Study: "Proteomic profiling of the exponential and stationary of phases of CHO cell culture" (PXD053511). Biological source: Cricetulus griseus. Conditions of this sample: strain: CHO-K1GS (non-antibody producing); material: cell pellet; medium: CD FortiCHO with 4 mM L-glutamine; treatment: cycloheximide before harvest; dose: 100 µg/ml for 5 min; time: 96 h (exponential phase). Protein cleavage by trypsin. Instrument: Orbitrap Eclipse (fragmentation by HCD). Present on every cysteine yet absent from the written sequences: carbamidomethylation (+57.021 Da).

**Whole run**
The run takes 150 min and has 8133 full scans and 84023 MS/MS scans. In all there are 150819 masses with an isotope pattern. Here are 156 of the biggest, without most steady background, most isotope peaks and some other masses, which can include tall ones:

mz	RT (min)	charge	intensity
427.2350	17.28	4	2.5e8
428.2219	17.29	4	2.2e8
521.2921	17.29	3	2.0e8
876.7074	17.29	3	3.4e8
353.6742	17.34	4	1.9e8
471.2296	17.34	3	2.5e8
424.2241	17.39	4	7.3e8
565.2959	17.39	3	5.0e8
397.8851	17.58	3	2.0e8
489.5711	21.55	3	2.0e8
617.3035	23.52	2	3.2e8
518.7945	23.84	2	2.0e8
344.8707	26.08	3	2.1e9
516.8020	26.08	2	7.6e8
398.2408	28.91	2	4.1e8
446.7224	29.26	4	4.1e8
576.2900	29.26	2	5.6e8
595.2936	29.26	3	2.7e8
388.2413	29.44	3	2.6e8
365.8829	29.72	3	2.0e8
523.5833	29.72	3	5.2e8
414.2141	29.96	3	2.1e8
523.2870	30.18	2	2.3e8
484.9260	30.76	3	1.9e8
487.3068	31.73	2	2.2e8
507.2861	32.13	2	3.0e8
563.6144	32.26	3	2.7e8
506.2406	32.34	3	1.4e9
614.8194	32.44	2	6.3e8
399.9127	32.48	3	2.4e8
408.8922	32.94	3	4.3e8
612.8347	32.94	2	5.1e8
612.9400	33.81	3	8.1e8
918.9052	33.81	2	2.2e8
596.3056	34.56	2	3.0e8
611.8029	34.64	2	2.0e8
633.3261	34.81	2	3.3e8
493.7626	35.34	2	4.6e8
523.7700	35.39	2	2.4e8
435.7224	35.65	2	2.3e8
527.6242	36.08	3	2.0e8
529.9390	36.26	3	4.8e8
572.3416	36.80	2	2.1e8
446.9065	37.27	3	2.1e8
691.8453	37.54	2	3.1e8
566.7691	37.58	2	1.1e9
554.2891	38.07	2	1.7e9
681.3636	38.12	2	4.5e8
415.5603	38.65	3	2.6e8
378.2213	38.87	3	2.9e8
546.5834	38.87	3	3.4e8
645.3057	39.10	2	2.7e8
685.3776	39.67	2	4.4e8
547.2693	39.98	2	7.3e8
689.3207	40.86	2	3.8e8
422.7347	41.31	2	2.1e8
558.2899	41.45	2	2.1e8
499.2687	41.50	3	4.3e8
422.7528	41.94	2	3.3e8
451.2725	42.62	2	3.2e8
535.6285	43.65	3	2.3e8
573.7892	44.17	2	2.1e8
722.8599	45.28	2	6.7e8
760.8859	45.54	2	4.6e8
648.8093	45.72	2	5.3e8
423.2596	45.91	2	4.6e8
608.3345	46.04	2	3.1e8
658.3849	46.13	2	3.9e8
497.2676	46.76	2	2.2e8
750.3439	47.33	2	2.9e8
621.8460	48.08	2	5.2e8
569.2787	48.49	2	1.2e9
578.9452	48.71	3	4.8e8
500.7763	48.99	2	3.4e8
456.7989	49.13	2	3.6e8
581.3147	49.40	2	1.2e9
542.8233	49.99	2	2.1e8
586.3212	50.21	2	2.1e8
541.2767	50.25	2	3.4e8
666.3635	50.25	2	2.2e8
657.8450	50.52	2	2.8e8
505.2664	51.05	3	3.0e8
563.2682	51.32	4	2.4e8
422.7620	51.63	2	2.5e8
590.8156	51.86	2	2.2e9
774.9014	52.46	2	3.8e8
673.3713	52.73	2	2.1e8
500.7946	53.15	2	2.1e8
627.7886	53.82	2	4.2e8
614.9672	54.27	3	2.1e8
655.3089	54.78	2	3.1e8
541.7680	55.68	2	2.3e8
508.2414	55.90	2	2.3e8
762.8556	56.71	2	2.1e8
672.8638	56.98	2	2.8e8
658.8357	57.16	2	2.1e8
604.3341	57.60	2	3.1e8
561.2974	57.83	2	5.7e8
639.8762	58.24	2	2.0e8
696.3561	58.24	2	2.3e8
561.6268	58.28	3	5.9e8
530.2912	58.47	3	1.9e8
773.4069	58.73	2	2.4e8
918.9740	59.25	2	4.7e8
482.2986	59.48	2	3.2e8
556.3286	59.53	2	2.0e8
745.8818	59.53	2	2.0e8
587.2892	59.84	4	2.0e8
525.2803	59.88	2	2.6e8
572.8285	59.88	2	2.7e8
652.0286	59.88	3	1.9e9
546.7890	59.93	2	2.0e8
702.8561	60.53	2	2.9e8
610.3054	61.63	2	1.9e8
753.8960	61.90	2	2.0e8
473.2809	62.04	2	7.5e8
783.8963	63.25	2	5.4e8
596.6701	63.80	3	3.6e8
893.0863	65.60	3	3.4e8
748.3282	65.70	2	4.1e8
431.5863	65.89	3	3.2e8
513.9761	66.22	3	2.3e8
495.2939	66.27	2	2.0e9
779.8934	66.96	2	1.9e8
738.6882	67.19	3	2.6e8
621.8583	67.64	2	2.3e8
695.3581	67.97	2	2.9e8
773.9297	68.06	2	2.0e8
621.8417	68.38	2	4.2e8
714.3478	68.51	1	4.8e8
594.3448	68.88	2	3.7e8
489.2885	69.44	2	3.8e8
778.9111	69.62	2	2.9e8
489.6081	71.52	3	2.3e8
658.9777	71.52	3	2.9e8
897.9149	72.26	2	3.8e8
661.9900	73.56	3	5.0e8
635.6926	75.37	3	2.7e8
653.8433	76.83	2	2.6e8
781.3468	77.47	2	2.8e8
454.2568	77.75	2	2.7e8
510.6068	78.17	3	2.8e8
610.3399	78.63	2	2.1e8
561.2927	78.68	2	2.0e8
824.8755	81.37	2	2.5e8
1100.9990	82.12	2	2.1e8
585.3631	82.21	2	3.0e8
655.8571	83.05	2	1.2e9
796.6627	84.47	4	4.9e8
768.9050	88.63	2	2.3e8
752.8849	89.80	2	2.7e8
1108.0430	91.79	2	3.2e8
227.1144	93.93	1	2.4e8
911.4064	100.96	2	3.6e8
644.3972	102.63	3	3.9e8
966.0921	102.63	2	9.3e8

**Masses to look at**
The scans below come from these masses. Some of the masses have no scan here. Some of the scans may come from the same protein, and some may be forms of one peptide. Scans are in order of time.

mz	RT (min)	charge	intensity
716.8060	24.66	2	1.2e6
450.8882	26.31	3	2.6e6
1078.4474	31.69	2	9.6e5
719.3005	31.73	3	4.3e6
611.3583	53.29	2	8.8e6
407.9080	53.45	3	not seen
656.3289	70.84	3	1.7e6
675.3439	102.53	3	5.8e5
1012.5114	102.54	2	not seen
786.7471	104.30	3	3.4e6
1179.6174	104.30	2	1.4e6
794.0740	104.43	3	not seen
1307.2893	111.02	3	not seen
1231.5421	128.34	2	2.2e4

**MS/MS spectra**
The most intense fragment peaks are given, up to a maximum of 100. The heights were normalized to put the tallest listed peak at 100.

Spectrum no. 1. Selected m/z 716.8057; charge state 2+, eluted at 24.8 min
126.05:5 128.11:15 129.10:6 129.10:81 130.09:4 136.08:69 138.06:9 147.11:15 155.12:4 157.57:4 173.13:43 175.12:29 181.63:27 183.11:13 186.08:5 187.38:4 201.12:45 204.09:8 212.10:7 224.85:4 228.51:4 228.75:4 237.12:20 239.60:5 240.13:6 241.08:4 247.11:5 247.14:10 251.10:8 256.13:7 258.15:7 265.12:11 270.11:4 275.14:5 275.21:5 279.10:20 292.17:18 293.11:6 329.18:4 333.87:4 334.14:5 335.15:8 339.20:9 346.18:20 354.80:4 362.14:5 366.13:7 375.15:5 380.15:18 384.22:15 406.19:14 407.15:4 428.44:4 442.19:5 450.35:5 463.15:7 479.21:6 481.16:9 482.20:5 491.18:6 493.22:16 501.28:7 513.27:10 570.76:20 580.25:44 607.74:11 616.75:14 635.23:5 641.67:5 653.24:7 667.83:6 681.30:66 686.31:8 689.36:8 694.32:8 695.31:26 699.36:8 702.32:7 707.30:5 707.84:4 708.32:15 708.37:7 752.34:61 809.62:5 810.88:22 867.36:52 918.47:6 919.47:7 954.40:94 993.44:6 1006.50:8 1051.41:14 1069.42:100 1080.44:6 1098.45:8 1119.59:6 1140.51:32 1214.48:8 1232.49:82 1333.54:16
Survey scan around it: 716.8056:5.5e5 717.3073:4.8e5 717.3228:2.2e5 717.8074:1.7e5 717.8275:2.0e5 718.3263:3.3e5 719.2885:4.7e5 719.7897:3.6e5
Marked peaks: 136.08 imm(Y), 173.13 a2, 175.12 y1, 183.11 b2-H2O, 201.12 b2, 237.12 TY-CO internal, 247.11 TY-H2O internal, 251.10 YD-CO internal, 265.12 TY internal, 279.10 YD internal, 335.15 y2, 346.18 b3-H2O, 362.14 TYD-H2O internal, 366.13 YDS internal, 375.15 SDAT internal, 380.15 TYD internal, 406.19 y3, 479.21 b4, 481.16 YDSD internal, 493.22 y4, 580.25 y5, 607.74 y11-H2O^2, 616.75 y11^2, 681.30 y6, 752.34 y7, 867.36 y8, 954.40 y9, 1051.41 y10-H2O, 1069.42 y10, 1080.44 b11-H2O, 1098.45 b11, 1214.48 y11-H2O, 1232.49 y11, 1333.54 y12
Ranking:
1. VTYDSDATSSACR (near certain, 99%)

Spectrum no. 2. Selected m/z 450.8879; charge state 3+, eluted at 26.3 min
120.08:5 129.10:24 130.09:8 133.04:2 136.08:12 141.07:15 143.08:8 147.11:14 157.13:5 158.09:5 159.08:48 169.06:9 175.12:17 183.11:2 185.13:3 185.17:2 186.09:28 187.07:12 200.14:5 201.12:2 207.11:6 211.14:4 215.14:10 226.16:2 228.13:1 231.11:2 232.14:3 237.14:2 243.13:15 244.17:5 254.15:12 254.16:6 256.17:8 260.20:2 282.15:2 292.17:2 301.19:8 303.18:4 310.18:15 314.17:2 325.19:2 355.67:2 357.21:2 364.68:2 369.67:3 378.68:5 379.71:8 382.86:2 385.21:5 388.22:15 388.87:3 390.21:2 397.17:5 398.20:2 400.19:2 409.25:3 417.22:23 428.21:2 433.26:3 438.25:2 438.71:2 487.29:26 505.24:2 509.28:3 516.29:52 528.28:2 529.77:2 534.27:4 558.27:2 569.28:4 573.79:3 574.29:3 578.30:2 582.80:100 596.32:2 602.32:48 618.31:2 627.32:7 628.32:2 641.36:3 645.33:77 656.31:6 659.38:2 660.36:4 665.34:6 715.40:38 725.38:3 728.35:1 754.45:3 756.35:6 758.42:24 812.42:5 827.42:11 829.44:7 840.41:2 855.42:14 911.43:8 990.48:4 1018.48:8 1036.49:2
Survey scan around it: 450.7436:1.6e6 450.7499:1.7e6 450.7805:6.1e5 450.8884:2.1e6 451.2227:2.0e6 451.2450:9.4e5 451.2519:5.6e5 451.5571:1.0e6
Marked peaks: 129.10 y1-H2O, 130.09 y1-NH3, 133.04 imm(C(cam)), 136.08 imm(Y), 147.11 y1, 159.08 a2, 169.06 b2-H2O, 187.07 b2, 292.17 y2-H2O, 310.18 y2, 388.87 y10^3, 409.25 y3, 438.25 PRPS internal, 509.28 PRPSA internal, 534.27 y9^2, 569.28 y4, 573.79 y10-H2O^2, 574.29 y10-NH3^2, 582.80 y10^2, 596.32 PRPSAS internal, 618.31 y11^2, 656.31 y5, 911.43 y8
Ranking:
1. DAPRPSASCVYK (near certain, 99%)
Further peaks fit a co-eluting peptide: AAIEVNAGR, charge 2, m/z 450.75; its peaks: 143.08 b2, 175.12 y1, 232.14 y2, 256.17 b3, 303.18 y3, 385.21 b4, 417.22 y4, 516.29 y5, 645.33 y6, 758.42 y7

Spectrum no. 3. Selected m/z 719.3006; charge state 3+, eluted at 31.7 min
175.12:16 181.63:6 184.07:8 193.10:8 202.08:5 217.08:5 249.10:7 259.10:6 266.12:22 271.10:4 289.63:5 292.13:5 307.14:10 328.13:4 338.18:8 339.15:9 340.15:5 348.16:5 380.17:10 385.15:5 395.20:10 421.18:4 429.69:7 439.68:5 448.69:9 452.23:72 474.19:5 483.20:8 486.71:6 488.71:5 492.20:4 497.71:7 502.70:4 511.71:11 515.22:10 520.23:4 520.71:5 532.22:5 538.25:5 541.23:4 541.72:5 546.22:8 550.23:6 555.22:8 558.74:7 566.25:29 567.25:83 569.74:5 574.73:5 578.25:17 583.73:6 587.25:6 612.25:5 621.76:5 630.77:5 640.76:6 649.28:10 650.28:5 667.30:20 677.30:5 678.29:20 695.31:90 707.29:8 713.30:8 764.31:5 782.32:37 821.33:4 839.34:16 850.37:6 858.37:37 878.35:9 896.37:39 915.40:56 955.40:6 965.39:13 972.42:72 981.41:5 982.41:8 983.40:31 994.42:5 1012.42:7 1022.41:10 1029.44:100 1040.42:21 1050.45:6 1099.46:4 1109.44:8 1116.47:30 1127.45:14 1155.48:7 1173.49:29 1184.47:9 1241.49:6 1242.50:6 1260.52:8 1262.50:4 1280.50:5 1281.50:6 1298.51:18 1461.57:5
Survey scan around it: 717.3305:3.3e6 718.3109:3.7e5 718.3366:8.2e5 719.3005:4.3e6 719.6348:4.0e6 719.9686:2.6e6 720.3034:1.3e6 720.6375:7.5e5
Marked peaks: 175.12 y1, 184.07 GGS-H2O internal, 202.08 GGS internal, 217.08 TD internal, 249.10 b2-NH3, 259.10 GGSG internal, 266.12 b2, 292.13 YQ internal, 338.18 y2, 339.15 y6-H2O^2, 348.16 y6^2, 380.17 b4, 395.20 y3, 421.18 y7-NH3^2, 429.69 y7^2, 439.68 b9-H2O^2, 448.69 b9^2, 452.23 y4, 483.20 b10-H2O^2, 486.71 y9^2, 492.20 b10^2, 511.71 b11-H2O^2, 515.22 y10^2, 520.71 b11^2, 538.25 a5, 550.23 y5-NH3, 555.22 b12-H2O^2, 558.74 y11^2, 566.25 b5, 567.25 y5, 578.25 y12-H2O^2, 583.73 b13-H2O^2, 587.25 y12^2, 612.25 b14-H2O^2, 621.76 y13-H2O^2, 630.77 y13^2, 640.76 b15-H2O^2, 649.28 b6-H2O, 667.30 b6, 677.30 y6-H2O, 678.29 y6-NH3, 695.31 y6, 713.30 precursor-H2O^3, 764.31 b7-H2O, 782.32 b7, 821.33 b8-H2O, 839.34 b8, 858.37 y7, 878.35 b9-H2O, 896.37 b9, 915.40 y8, 955.40 y9-NH3, 965.39 b10-H2O, 972.42 y9, 983.40 b10, 1012.42 y10-NH3, 1022.41 b11-H2O, 1029.44 y10, 1040.42 b11, 1099.46 a12, 1109.44 b12-H2O, 1116.47 y11, 1127.45 b12, 1155.48 y12-H2O, 1173.49 y12, 1184.47 b13, 1241.49 b14, 1242.50 b14+i, 1260.52 y13, 1280.50 b15-H2O, 1281.50 b15-H2O+i, 1298.51 b15, 1461.57 b16
Ranking:
1. HQGGWTDGGSGSGGGYQDGGYR (near certain, 99%)

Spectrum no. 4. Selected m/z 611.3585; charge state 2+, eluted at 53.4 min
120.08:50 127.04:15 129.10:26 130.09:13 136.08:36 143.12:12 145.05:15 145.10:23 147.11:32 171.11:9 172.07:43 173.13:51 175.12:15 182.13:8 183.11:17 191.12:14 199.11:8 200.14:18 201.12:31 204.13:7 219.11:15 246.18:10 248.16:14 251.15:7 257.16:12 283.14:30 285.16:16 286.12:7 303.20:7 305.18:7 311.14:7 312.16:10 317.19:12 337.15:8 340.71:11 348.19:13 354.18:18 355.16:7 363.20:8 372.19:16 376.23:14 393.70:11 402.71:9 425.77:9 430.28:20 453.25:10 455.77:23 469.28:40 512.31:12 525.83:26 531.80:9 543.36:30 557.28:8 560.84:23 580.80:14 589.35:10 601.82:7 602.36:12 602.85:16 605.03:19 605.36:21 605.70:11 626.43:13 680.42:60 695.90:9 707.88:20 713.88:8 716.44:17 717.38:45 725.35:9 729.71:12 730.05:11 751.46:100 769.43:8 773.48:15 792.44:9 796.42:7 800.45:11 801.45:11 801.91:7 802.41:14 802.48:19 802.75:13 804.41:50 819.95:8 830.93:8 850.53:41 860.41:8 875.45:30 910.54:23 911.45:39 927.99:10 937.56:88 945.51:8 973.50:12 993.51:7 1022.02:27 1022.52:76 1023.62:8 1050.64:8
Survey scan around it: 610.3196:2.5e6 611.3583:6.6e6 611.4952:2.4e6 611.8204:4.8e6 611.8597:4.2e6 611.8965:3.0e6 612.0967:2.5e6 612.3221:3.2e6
Marked peaks: 172.07 b2, 175.12 y1, 257.16 a3, 285.16 b3, 317.19 y3, 340.71 y6^2, 354.18 b4-H2O, 355.16 b4-NH3, 372.19 b4, 376.23 y7^2, 425.77 y8^2, 430.28 y4, 453.25 b5-H2O, 469.28 y9^2, 525.83 y10^2, 543.36 y5, 602.36 precursor-H2O^2, 602.85 precursor-NH3^2, 680.42 y6, 751.46 y7, 792.44 b8, 850.53 y8, 937.56 y9, 1050.64 y10
Ranking:
1. GNISVAHLLAAR (near certain, 99%)
Further peaks fit a co-eluting peptide: SIFASPESVTGK, charge 2, m/z 611.82; its peaks: 147.11 y1, 201.12 b2, 204.13 y2, 305.18 y3, 348.19 b3, 717.38 y7, 804.41 y8, 875.45 y9, 1022.52 y10

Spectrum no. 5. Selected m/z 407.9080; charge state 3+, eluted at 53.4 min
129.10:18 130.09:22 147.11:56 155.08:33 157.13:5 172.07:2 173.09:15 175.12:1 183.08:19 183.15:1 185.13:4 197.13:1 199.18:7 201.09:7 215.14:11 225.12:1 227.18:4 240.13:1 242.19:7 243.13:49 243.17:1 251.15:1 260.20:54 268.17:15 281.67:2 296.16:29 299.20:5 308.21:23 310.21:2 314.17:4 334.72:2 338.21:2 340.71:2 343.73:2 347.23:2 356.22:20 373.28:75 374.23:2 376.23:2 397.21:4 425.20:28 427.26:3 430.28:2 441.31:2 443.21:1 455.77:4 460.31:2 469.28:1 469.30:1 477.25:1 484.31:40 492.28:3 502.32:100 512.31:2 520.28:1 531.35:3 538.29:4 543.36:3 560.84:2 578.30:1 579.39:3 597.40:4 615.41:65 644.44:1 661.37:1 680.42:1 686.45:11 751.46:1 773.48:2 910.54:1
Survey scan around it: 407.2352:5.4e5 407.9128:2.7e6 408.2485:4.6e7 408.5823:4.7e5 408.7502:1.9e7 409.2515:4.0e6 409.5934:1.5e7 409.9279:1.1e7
Same neutral mass as scan 4, at another charge and at about the same time. Recurring here: that scan's y1, y4, y5, y6, y6^2, y7, y7^2 and y9^2.
Marked peaks: 172.07 b2, 175.12 y1, 340.71 y6^2, 376.23 y7^2, 430.28 y4, 469.28 y9^2, 543.36 y5, 680.42 y6, 751.46 y7
Ranking:
1. GNISVAHLLAAR (very likely, 90%)
Further peaks fit a co-eluting peptide: TPLHEIALSIK, charge 3, m/z 407.91; its peaks: 147.11 y1, 260.20 y2, 347.23 y3, 460.31 y4, 531.35 y5, 578.30 b5, 644.44 y6, 773.48 y7, 910.54 y8

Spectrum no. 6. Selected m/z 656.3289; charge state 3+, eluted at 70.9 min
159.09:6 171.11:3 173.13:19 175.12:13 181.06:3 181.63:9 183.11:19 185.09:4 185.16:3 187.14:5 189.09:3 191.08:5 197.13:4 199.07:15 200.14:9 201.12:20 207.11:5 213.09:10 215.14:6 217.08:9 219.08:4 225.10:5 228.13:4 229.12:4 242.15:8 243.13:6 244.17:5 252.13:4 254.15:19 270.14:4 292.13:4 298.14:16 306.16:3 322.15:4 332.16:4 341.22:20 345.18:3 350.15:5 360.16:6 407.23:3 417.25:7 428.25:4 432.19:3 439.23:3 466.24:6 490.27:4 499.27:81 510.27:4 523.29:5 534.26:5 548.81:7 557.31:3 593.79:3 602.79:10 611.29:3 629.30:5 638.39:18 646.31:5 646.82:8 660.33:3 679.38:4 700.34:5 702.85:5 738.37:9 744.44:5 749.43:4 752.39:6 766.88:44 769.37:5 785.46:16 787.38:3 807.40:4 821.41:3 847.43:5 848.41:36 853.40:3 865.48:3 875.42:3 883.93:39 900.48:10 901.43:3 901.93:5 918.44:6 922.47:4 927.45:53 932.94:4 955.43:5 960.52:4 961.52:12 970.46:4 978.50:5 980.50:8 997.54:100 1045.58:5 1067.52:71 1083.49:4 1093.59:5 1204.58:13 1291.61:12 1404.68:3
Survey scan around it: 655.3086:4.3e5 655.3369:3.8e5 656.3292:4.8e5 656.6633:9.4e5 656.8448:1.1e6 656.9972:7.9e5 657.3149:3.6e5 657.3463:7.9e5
Marked peaks: 173.13 a2, 175.12 y1, 183.11 b2-H2O, 201.12 b2, 215.14 LE-CO internal, 225.10 SH internal, 229.12 DL internal, 242.15 GAL internal, 243.13 LE internal, 244.17 a3, 254.15 b3-H2O, 292.13 AYG internal, 322.15 y5-NH3^2, 417.25 y3, 534.26 y8^2, 593.79 y9-H2O^2, 602.79 y9^2, 646.31 y10^2, 660.33 y5, 702.85 y11^2, 738.37 y12^2, 766.88 y13^2, 807.40 y6, 848.41 y14^2, 875.42 y15-NH3^2, 883.93 y15^2, 918.44 y16-H2O^2, 927.45 y16^2, 970.46 y7, 1067.52 y8, 1204.58 y9, 1291.61 y10, 1404.68 y11
Ranking:
1. ISAYGALSHPYFQDLER (near certain, 99%)
Further peaks fit a co-eluting peptide: ESVPDFPLSPPK, charge 2, m/z 656.84; its peaks: 217.08 b2, 341.22 y3, 428.25 y4, 638.39 y6, 785.46 y7, 900.48 y8, 997.54 y9

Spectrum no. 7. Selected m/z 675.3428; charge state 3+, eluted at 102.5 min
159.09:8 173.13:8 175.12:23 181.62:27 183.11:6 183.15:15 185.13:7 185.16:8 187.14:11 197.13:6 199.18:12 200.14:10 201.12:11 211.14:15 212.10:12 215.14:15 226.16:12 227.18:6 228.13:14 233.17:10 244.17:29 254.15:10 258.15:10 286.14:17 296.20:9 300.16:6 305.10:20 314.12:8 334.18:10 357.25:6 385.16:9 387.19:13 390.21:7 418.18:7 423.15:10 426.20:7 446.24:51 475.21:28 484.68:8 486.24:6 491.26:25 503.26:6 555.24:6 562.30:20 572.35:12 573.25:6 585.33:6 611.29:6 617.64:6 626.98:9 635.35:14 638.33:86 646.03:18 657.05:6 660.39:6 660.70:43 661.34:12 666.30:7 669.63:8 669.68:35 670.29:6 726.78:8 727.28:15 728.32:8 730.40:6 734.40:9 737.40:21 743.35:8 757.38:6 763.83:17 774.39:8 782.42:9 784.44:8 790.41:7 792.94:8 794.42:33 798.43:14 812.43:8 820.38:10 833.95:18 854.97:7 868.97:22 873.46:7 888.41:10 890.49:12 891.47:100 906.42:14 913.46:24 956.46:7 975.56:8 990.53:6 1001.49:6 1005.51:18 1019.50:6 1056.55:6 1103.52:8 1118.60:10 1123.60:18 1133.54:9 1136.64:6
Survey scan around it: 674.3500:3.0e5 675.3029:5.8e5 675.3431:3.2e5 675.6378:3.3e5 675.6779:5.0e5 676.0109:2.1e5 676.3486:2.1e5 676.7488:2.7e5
Marked peaks: 175.12 y1, 254.15 PGV internal, 258.15 a3, 286.14 b3, 300.16 GEL internal, 334.18 LGY internal, 387.19 b4, 390.21 y3, 426.20 b5-H2O, 446.24 y8^2, 491.26 y4, 503.26 y9^2, 555.24 b6-H2O, 573.25 b6, 638.33 y5, 737.40 y6, 743.35 b8, 794.42 y7, 873.46 y8-H2O, 888.41 b9-H2O, 891.47 y8, 906.42 b9, 1001.49 b10-H2O, 1005.51 y9, 1019.50 b10, 1118.60 y10, 1133.54 b11
Ranking:
1. DGLTGELGYLNPGVFTQSR (near certain, 99%)
Further peaks fit a co-eluting peptide: ILPIMFPSLYR, charge 2, m/z 675.39; its peaks: 227.18 b2, 635.35 y5, 782.42 y6, 913.46 y7, 1123.60 y9

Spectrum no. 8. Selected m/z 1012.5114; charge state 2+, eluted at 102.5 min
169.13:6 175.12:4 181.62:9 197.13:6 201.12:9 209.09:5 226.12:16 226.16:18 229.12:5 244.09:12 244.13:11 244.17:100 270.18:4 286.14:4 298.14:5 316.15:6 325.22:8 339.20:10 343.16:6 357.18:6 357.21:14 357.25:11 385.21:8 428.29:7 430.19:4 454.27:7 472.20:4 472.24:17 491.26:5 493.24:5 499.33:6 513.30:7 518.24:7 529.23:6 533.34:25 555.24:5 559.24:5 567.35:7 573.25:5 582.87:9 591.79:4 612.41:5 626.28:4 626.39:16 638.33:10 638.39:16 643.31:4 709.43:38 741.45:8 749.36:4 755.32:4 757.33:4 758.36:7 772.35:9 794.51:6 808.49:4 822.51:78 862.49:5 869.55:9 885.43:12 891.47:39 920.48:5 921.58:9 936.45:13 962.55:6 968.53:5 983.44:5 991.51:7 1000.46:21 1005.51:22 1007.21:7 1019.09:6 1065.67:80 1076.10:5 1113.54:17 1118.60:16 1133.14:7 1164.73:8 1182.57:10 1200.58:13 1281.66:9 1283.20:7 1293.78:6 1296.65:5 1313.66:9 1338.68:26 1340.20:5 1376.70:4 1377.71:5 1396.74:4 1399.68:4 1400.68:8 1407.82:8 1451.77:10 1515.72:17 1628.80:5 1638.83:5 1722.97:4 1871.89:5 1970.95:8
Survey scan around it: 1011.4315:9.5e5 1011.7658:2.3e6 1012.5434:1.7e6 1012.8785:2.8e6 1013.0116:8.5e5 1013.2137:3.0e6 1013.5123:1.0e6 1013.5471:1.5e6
Same neutral mass as scan 7, in a different charge state and at about the same time. The peaks in common include that scan's b3, b6, y1, y4, y5, y8, y9 and y10.
Marked peaks: 175.12 y1, 286.14 b3, 491.26 y4, 555.24 b6-H2O, 573.25 b6, 638.33 y5, 891.47 y8, 1005.51 y9, 1118.60 y10, 1281.66 y11, 1338.68 y12, 1451.77 y13
Ranking:
1. DGLTGELGYLNPGVFTQSR (near certain, 98%)
Further peaks fit a co-eluting peptide: DKLDGNELDLSLSDLNEVPVKELAALPK, charge 3, m/z 1012.55; its peaks: 244.13 b2, 244.17 y2, 357.21 b3, 357.25 y3, 428.29 y4, 472.24 b4, 499.33 y5, 612.41 y6, 643.31 b6, 741.45 y7, 772.35 b7, 869.55 y8, 885.43 b8, 1000.46 b9, 1065.67 y10, 1113.54 b10, 1164.73 y11, 1200.58 b11, 1293.78 y12, 1313.66 b12, 1407.82 y13, 1515.72 b14, 1628.80 b15, 1722.97 y16, 1871.89 b17, 1970.95 b18

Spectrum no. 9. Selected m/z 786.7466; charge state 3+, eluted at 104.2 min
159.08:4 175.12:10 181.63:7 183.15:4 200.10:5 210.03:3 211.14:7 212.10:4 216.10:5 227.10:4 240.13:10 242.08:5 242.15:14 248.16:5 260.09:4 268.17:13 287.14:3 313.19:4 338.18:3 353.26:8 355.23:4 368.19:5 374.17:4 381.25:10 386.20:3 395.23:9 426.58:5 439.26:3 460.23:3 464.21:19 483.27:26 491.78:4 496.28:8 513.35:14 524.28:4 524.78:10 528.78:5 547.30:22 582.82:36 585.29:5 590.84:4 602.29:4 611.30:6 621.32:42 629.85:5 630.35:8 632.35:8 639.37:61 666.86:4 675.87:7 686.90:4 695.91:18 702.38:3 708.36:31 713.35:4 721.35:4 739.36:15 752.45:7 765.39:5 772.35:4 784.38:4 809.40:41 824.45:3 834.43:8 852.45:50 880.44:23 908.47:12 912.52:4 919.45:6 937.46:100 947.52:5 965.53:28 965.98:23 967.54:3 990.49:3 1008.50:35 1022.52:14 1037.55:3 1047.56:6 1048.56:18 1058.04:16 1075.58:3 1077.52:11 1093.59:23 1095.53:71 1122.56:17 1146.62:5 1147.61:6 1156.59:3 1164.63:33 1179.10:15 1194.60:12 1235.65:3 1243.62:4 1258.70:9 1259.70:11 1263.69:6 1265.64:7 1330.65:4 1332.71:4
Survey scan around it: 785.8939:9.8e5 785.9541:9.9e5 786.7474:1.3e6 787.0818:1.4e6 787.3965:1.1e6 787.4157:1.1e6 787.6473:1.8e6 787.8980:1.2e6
Marked peaks: 159.08 SA internal, 183.15 PL-CO internal, 200.10 QA internal, 211.14 PL internal, 216.10 SAG internal, 227.10 PE internal, 242.15 LQ internal, 248.16 y2, 268.17 b3, 287.14 SAGA internal, 313.19 LQA internal, 353.26 a4, 355.23 LLQ internal, 374.17 PEF internal, 381.25 b4, 386.20 QAVS internal, 395.23 y3, 439.26 PLLD internal, 460.23 y9-H2O^2, 496.28 b5, 611.30 b6, 621.32 y5, 708.36 y6, 721.35 b8-H2O, 739.36 b8, 809.40 y7, 824.45 a9, 834.43 b9-H2O, 852.45 b9, 880.44 y8, 919.45 y9-H2O, 937.46 y9, 947.52 b10-H2O, 965.53 b10, 990.49 y10-H2O, 1008.50 y10, 1075.58 b11-H2O, 1077.52 y11-H2O, 1093.59 b11, 1095.53 y11, 1146.62 b12-H2O, 1147.61 b12-H2O+i, 1164.63 b12, 1194.60 y12, 1263.69 b13, 1265.64 y13, 1332.71 b14-H2O
Ranking:
1. GPLLDDGALLQAVSAGATSPEFTK (near certain, 98%)

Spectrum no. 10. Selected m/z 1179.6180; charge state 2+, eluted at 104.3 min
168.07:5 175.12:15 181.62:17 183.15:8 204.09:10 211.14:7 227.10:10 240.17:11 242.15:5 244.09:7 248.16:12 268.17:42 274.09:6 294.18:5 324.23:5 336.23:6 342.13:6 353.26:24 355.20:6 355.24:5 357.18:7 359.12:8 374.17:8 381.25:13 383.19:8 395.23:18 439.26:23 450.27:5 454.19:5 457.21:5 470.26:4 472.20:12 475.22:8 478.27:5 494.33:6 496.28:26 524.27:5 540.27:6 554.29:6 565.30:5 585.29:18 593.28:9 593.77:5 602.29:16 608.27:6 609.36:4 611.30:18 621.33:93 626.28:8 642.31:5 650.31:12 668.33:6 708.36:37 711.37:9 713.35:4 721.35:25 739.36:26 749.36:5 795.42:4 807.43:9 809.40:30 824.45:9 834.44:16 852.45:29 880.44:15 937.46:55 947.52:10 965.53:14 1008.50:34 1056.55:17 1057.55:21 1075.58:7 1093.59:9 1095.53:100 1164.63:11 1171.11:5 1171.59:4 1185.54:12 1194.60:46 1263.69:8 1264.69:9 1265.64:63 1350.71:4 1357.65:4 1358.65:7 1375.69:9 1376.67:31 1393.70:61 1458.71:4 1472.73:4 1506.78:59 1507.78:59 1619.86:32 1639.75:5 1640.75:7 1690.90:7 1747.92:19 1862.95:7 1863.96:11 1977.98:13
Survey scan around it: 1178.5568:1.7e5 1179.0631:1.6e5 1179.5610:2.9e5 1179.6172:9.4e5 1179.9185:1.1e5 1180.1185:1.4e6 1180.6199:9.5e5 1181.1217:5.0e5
Same neutral mass as scan 9, in a different charge state and at about the same time. The peaks in common include that scan's y6, y7, y8, y9, y10, y11, y12 and y13.
Marked peaks: 183.15 PL-CO internal, 211.14 PL internal, 227.10 PE internal, 240.17 a3, 242.15 LQ internal, 244.09 DGA internal, 248.16 y2, 268.17 b3, 324.23 PLL internal, 353.26 a4, 355.24 LLQ internal, 357.18 DGAL internal, 359.12 DDGA internal, 374.17 PEF internal, 381.25 b4, 395.23 y3, 439.26 PLLD internal, 475.22 PEFT internal, 478.27 b5-H2O, 496.28 b5, 524.27 y4, 554.29 PLLDD internal, 611.30 b6, 621.33 y5, 650.31 b7-H2O, 668.33 b7, 708.36 y6, 711.37 a8, 721.35 b8-H2O, 739.36 b8, 809.40 y7, 824.45 a9, 834.44 b9-H2O, 852.45 b9, 880.44 y8, 937.46 y9, 947.52 b10-H2O, 965.53 b10, 1008.50 y10, 1075.58 b11-H2O, 1093.59 b11, 1095.53 y11, 1164.63 b12, 1194.60 y12, 1263.69 b13, 1264.69 b13+i, 1265.64 y13, 1375.69 y14-H2O, 1376.67 y14-NH3, 1393.70 y14, 1506.78 y15, 1507.78 y15+i, 1619.86 y16, 1690.90 y17, 1747.92 y18, 1862.95 y19, 1863.96 y19+i, 1977.98 y20
Ranking:
1. GPLLDDGALLQAVSAGATSPEFTK (near certain, 99%)

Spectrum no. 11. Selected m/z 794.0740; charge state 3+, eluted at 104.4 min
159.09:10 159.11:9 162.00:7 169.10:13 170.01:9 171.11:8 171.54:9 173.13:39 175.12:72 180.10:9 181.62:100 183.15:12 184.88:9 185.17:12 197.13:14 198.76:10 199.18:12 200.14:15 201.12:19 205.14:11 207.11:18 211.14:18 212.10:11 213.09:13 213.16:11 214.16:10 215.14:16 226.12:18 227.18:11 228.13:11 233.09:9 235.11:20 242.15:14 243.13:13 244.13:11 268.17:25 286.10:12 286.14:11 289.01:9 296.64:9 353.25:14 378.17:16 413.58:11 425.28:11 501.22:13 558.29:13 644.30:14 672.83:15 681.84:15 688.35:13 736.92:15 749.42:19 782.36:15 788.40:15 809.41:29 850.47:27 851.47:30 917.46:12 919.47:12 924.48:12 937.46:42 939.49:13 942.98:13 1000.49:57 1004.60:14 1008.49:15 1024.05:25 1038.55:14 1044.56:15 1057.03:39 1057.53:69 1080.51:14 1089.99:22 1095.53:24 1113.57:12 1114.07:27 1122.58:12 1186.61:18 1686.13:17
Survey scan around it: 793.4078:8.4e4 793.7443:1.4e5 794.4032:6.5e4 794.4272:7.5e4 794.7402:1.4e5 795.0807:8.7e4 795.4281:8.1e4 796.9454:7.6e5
Marked peaks: 242.15 GAL internal, 268.17 b3, 286.14 TSP internal, 378.17 EFT internal, 688.35 y14-H2O^2, 788.40 precursor-NH3^3, 809.41 y7, 937.46 y9, 942.98 y19^2, 1000.49 y20^2, 1008.49 y10, 1057.03 y21^2, 1057.53 y21^2+i, 1095.53 y11, 1113.57 y22^2, 1114.07 y22^2+i, 1186.61 b12
Ranking:
1. GPLLDDGALLQAVSAGATSPEFTK plus a sodium ion in place of a proton (+21.982 Da), site not determined (toss-up, 40%)

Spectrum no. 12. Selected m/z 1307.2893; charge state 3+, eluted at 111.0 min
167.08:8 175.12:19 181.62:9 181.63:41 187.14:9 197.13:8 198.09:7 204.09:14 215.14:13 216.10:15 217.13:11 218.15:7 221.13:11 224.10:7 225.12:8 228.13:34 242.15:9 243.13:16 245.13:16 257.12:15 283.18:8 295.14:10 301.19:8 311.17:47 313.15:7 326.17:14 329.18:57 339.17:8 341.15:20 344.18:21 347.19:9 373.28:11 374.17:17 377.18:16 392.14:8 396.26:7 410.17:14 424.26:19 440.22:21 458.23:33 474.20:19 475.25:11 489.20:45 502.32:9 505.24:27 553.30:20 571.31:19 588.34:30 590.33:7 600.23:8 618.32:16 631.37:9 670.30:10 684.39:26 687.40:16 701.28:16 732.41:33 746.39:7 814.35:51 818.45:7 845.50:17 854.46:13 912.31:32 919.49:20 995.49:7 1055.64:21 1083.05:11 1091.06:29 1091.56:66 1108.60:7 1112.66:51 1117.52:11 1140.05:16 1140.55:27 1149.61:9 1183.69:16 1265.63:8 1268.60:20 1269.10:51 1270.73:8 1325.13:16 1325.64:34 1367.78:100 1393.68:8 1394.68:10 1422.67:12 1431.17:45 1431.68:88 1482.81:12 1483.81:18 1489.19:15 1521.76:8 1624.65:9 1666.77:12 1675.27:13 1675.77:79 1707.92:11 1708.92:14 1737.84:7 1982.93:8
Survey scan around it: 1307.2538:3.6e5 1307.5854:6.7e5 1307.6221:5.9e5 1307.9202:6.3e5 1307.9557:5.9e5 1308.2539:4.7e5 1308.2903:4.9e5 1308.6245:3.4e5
Marked peaks: 218.15 y2, 228.13 b2, 295.14 PTN-H2O internal, 301.19 a3, 311.17 b3-H2O, 313.15 PTN internal, 326.17 PDL internal, 329.18 b3, 344.18 TLE internal, 347.19 y3, 374.17 EPF internal, 392.14 FED internal, 424.26 b4-H2O, 458.23 y4-NH3, 475.25 y4, 489.20 PFED internal, 553.30 b5-H2O, 571.31 b5, 588.34 y5, 670.30 PTNELD internal, 687.40 y6, 701.28 PFEDPD internal, 818.45 y7, 919.49 y8, 1149.61 y10, 1268.60 y22^2, 1269.10 y22^2+i, 1325.13 y23^2, 1325.64 y23^2+i, 1393.68 y12, 1394.68 y12+i, 1422.67 y25-NH3^2, 1431.17 y25^2, 1431.68 y25^2+i, 1521.76 y13, 1666.77 b29^2, 1675.27 y29^2, 1737.84 y15
Ranking:
1. LNTLEPFEDPDLPTNELDESEKEDMVTMVLQEAK (near certain, 99%)

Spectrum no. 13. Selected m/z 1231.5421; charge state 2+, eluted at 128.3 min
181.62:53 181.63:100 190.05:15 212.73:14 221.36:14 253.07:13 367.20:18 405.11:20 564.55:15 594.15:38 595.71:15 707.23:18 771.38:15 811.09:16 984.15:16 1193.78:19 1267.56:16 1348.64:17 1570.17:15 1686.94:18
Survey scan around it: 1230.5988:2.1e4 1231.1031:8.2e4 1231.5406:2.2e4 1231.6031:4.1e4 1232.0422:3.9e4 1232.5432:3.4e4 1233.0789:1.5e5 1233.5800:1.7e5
Marked peaks: 190.05 b1, 367.20 y3, 594.15 b4, 707.23 b5
Ranking:
1. (ac)-M(ox)ECDLMETDILESLEDLGYK (toss-up, 60%)

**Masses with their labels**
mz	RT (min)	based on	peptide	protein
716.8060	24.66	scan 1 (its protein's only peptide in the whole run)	VTYDSDATSSACR	Leprot (rests on one peptide)
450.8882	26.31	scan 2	DAPRPSASCVYK	Ggcx
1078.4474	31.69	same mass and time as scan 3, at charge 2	HQGGWTDGGSGSGGGYQDGGYR	Fam98a
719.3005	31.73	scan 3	HQGGWTDGGSGSGGGYQDGGYR	Fam98a
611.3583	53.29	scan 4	GNISVAHLLAAR	Fam98a
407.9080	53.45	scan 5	GNISVAHLLAAR	Fam98a
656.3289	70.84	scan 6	ISAYGALSHPYFQDLER	Cdk6
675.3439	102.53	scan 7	DGLTGELGYLNPGVFTQSR	Ggcx
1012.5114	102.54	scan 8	DGLTGELGYLNPGVFTQSR	Ggcx
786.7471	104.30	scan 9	GPLLDDGALLQAVSAGATSPEFTK	Fam98a
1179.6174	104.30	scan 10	GPLLDDGALLQAVSAGATSPEFTK	Fam98a
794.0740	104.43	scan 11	GPLLDDGALLQAVSAGATSPEFTK + a sodium ion in place of a proton (+21.982 Da) (site open) (only a guess)	Fam98a, if the peptide is right
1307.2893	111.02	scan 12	LNTLEPFEDPDLPTNELDESEKEDMVTMVLQEAK	Ltv1
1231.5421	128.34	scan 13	(ac)-M(ox)ECDLMETDILESLEDLGYK (uncertain)	Fam98a, if the peptide is right

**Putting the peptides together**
- Scans 2, 7 and 8: 2 peptides of Vitamin K-dependent gamma-carboxylase (Ggcx, G3HPZ1). These scans cover residues 335-346 and 417-435 of its 758 residues.
- Scans 3, 4, 5, 9 and 10: 3 peptides of Protein FAM98A isoform X2 (Fam98a, A0A9J7GFW7). These scans cover residues 44-67, 284-295 and 408-429 of its 545 residues. Scans 11 and 13 may belong here too.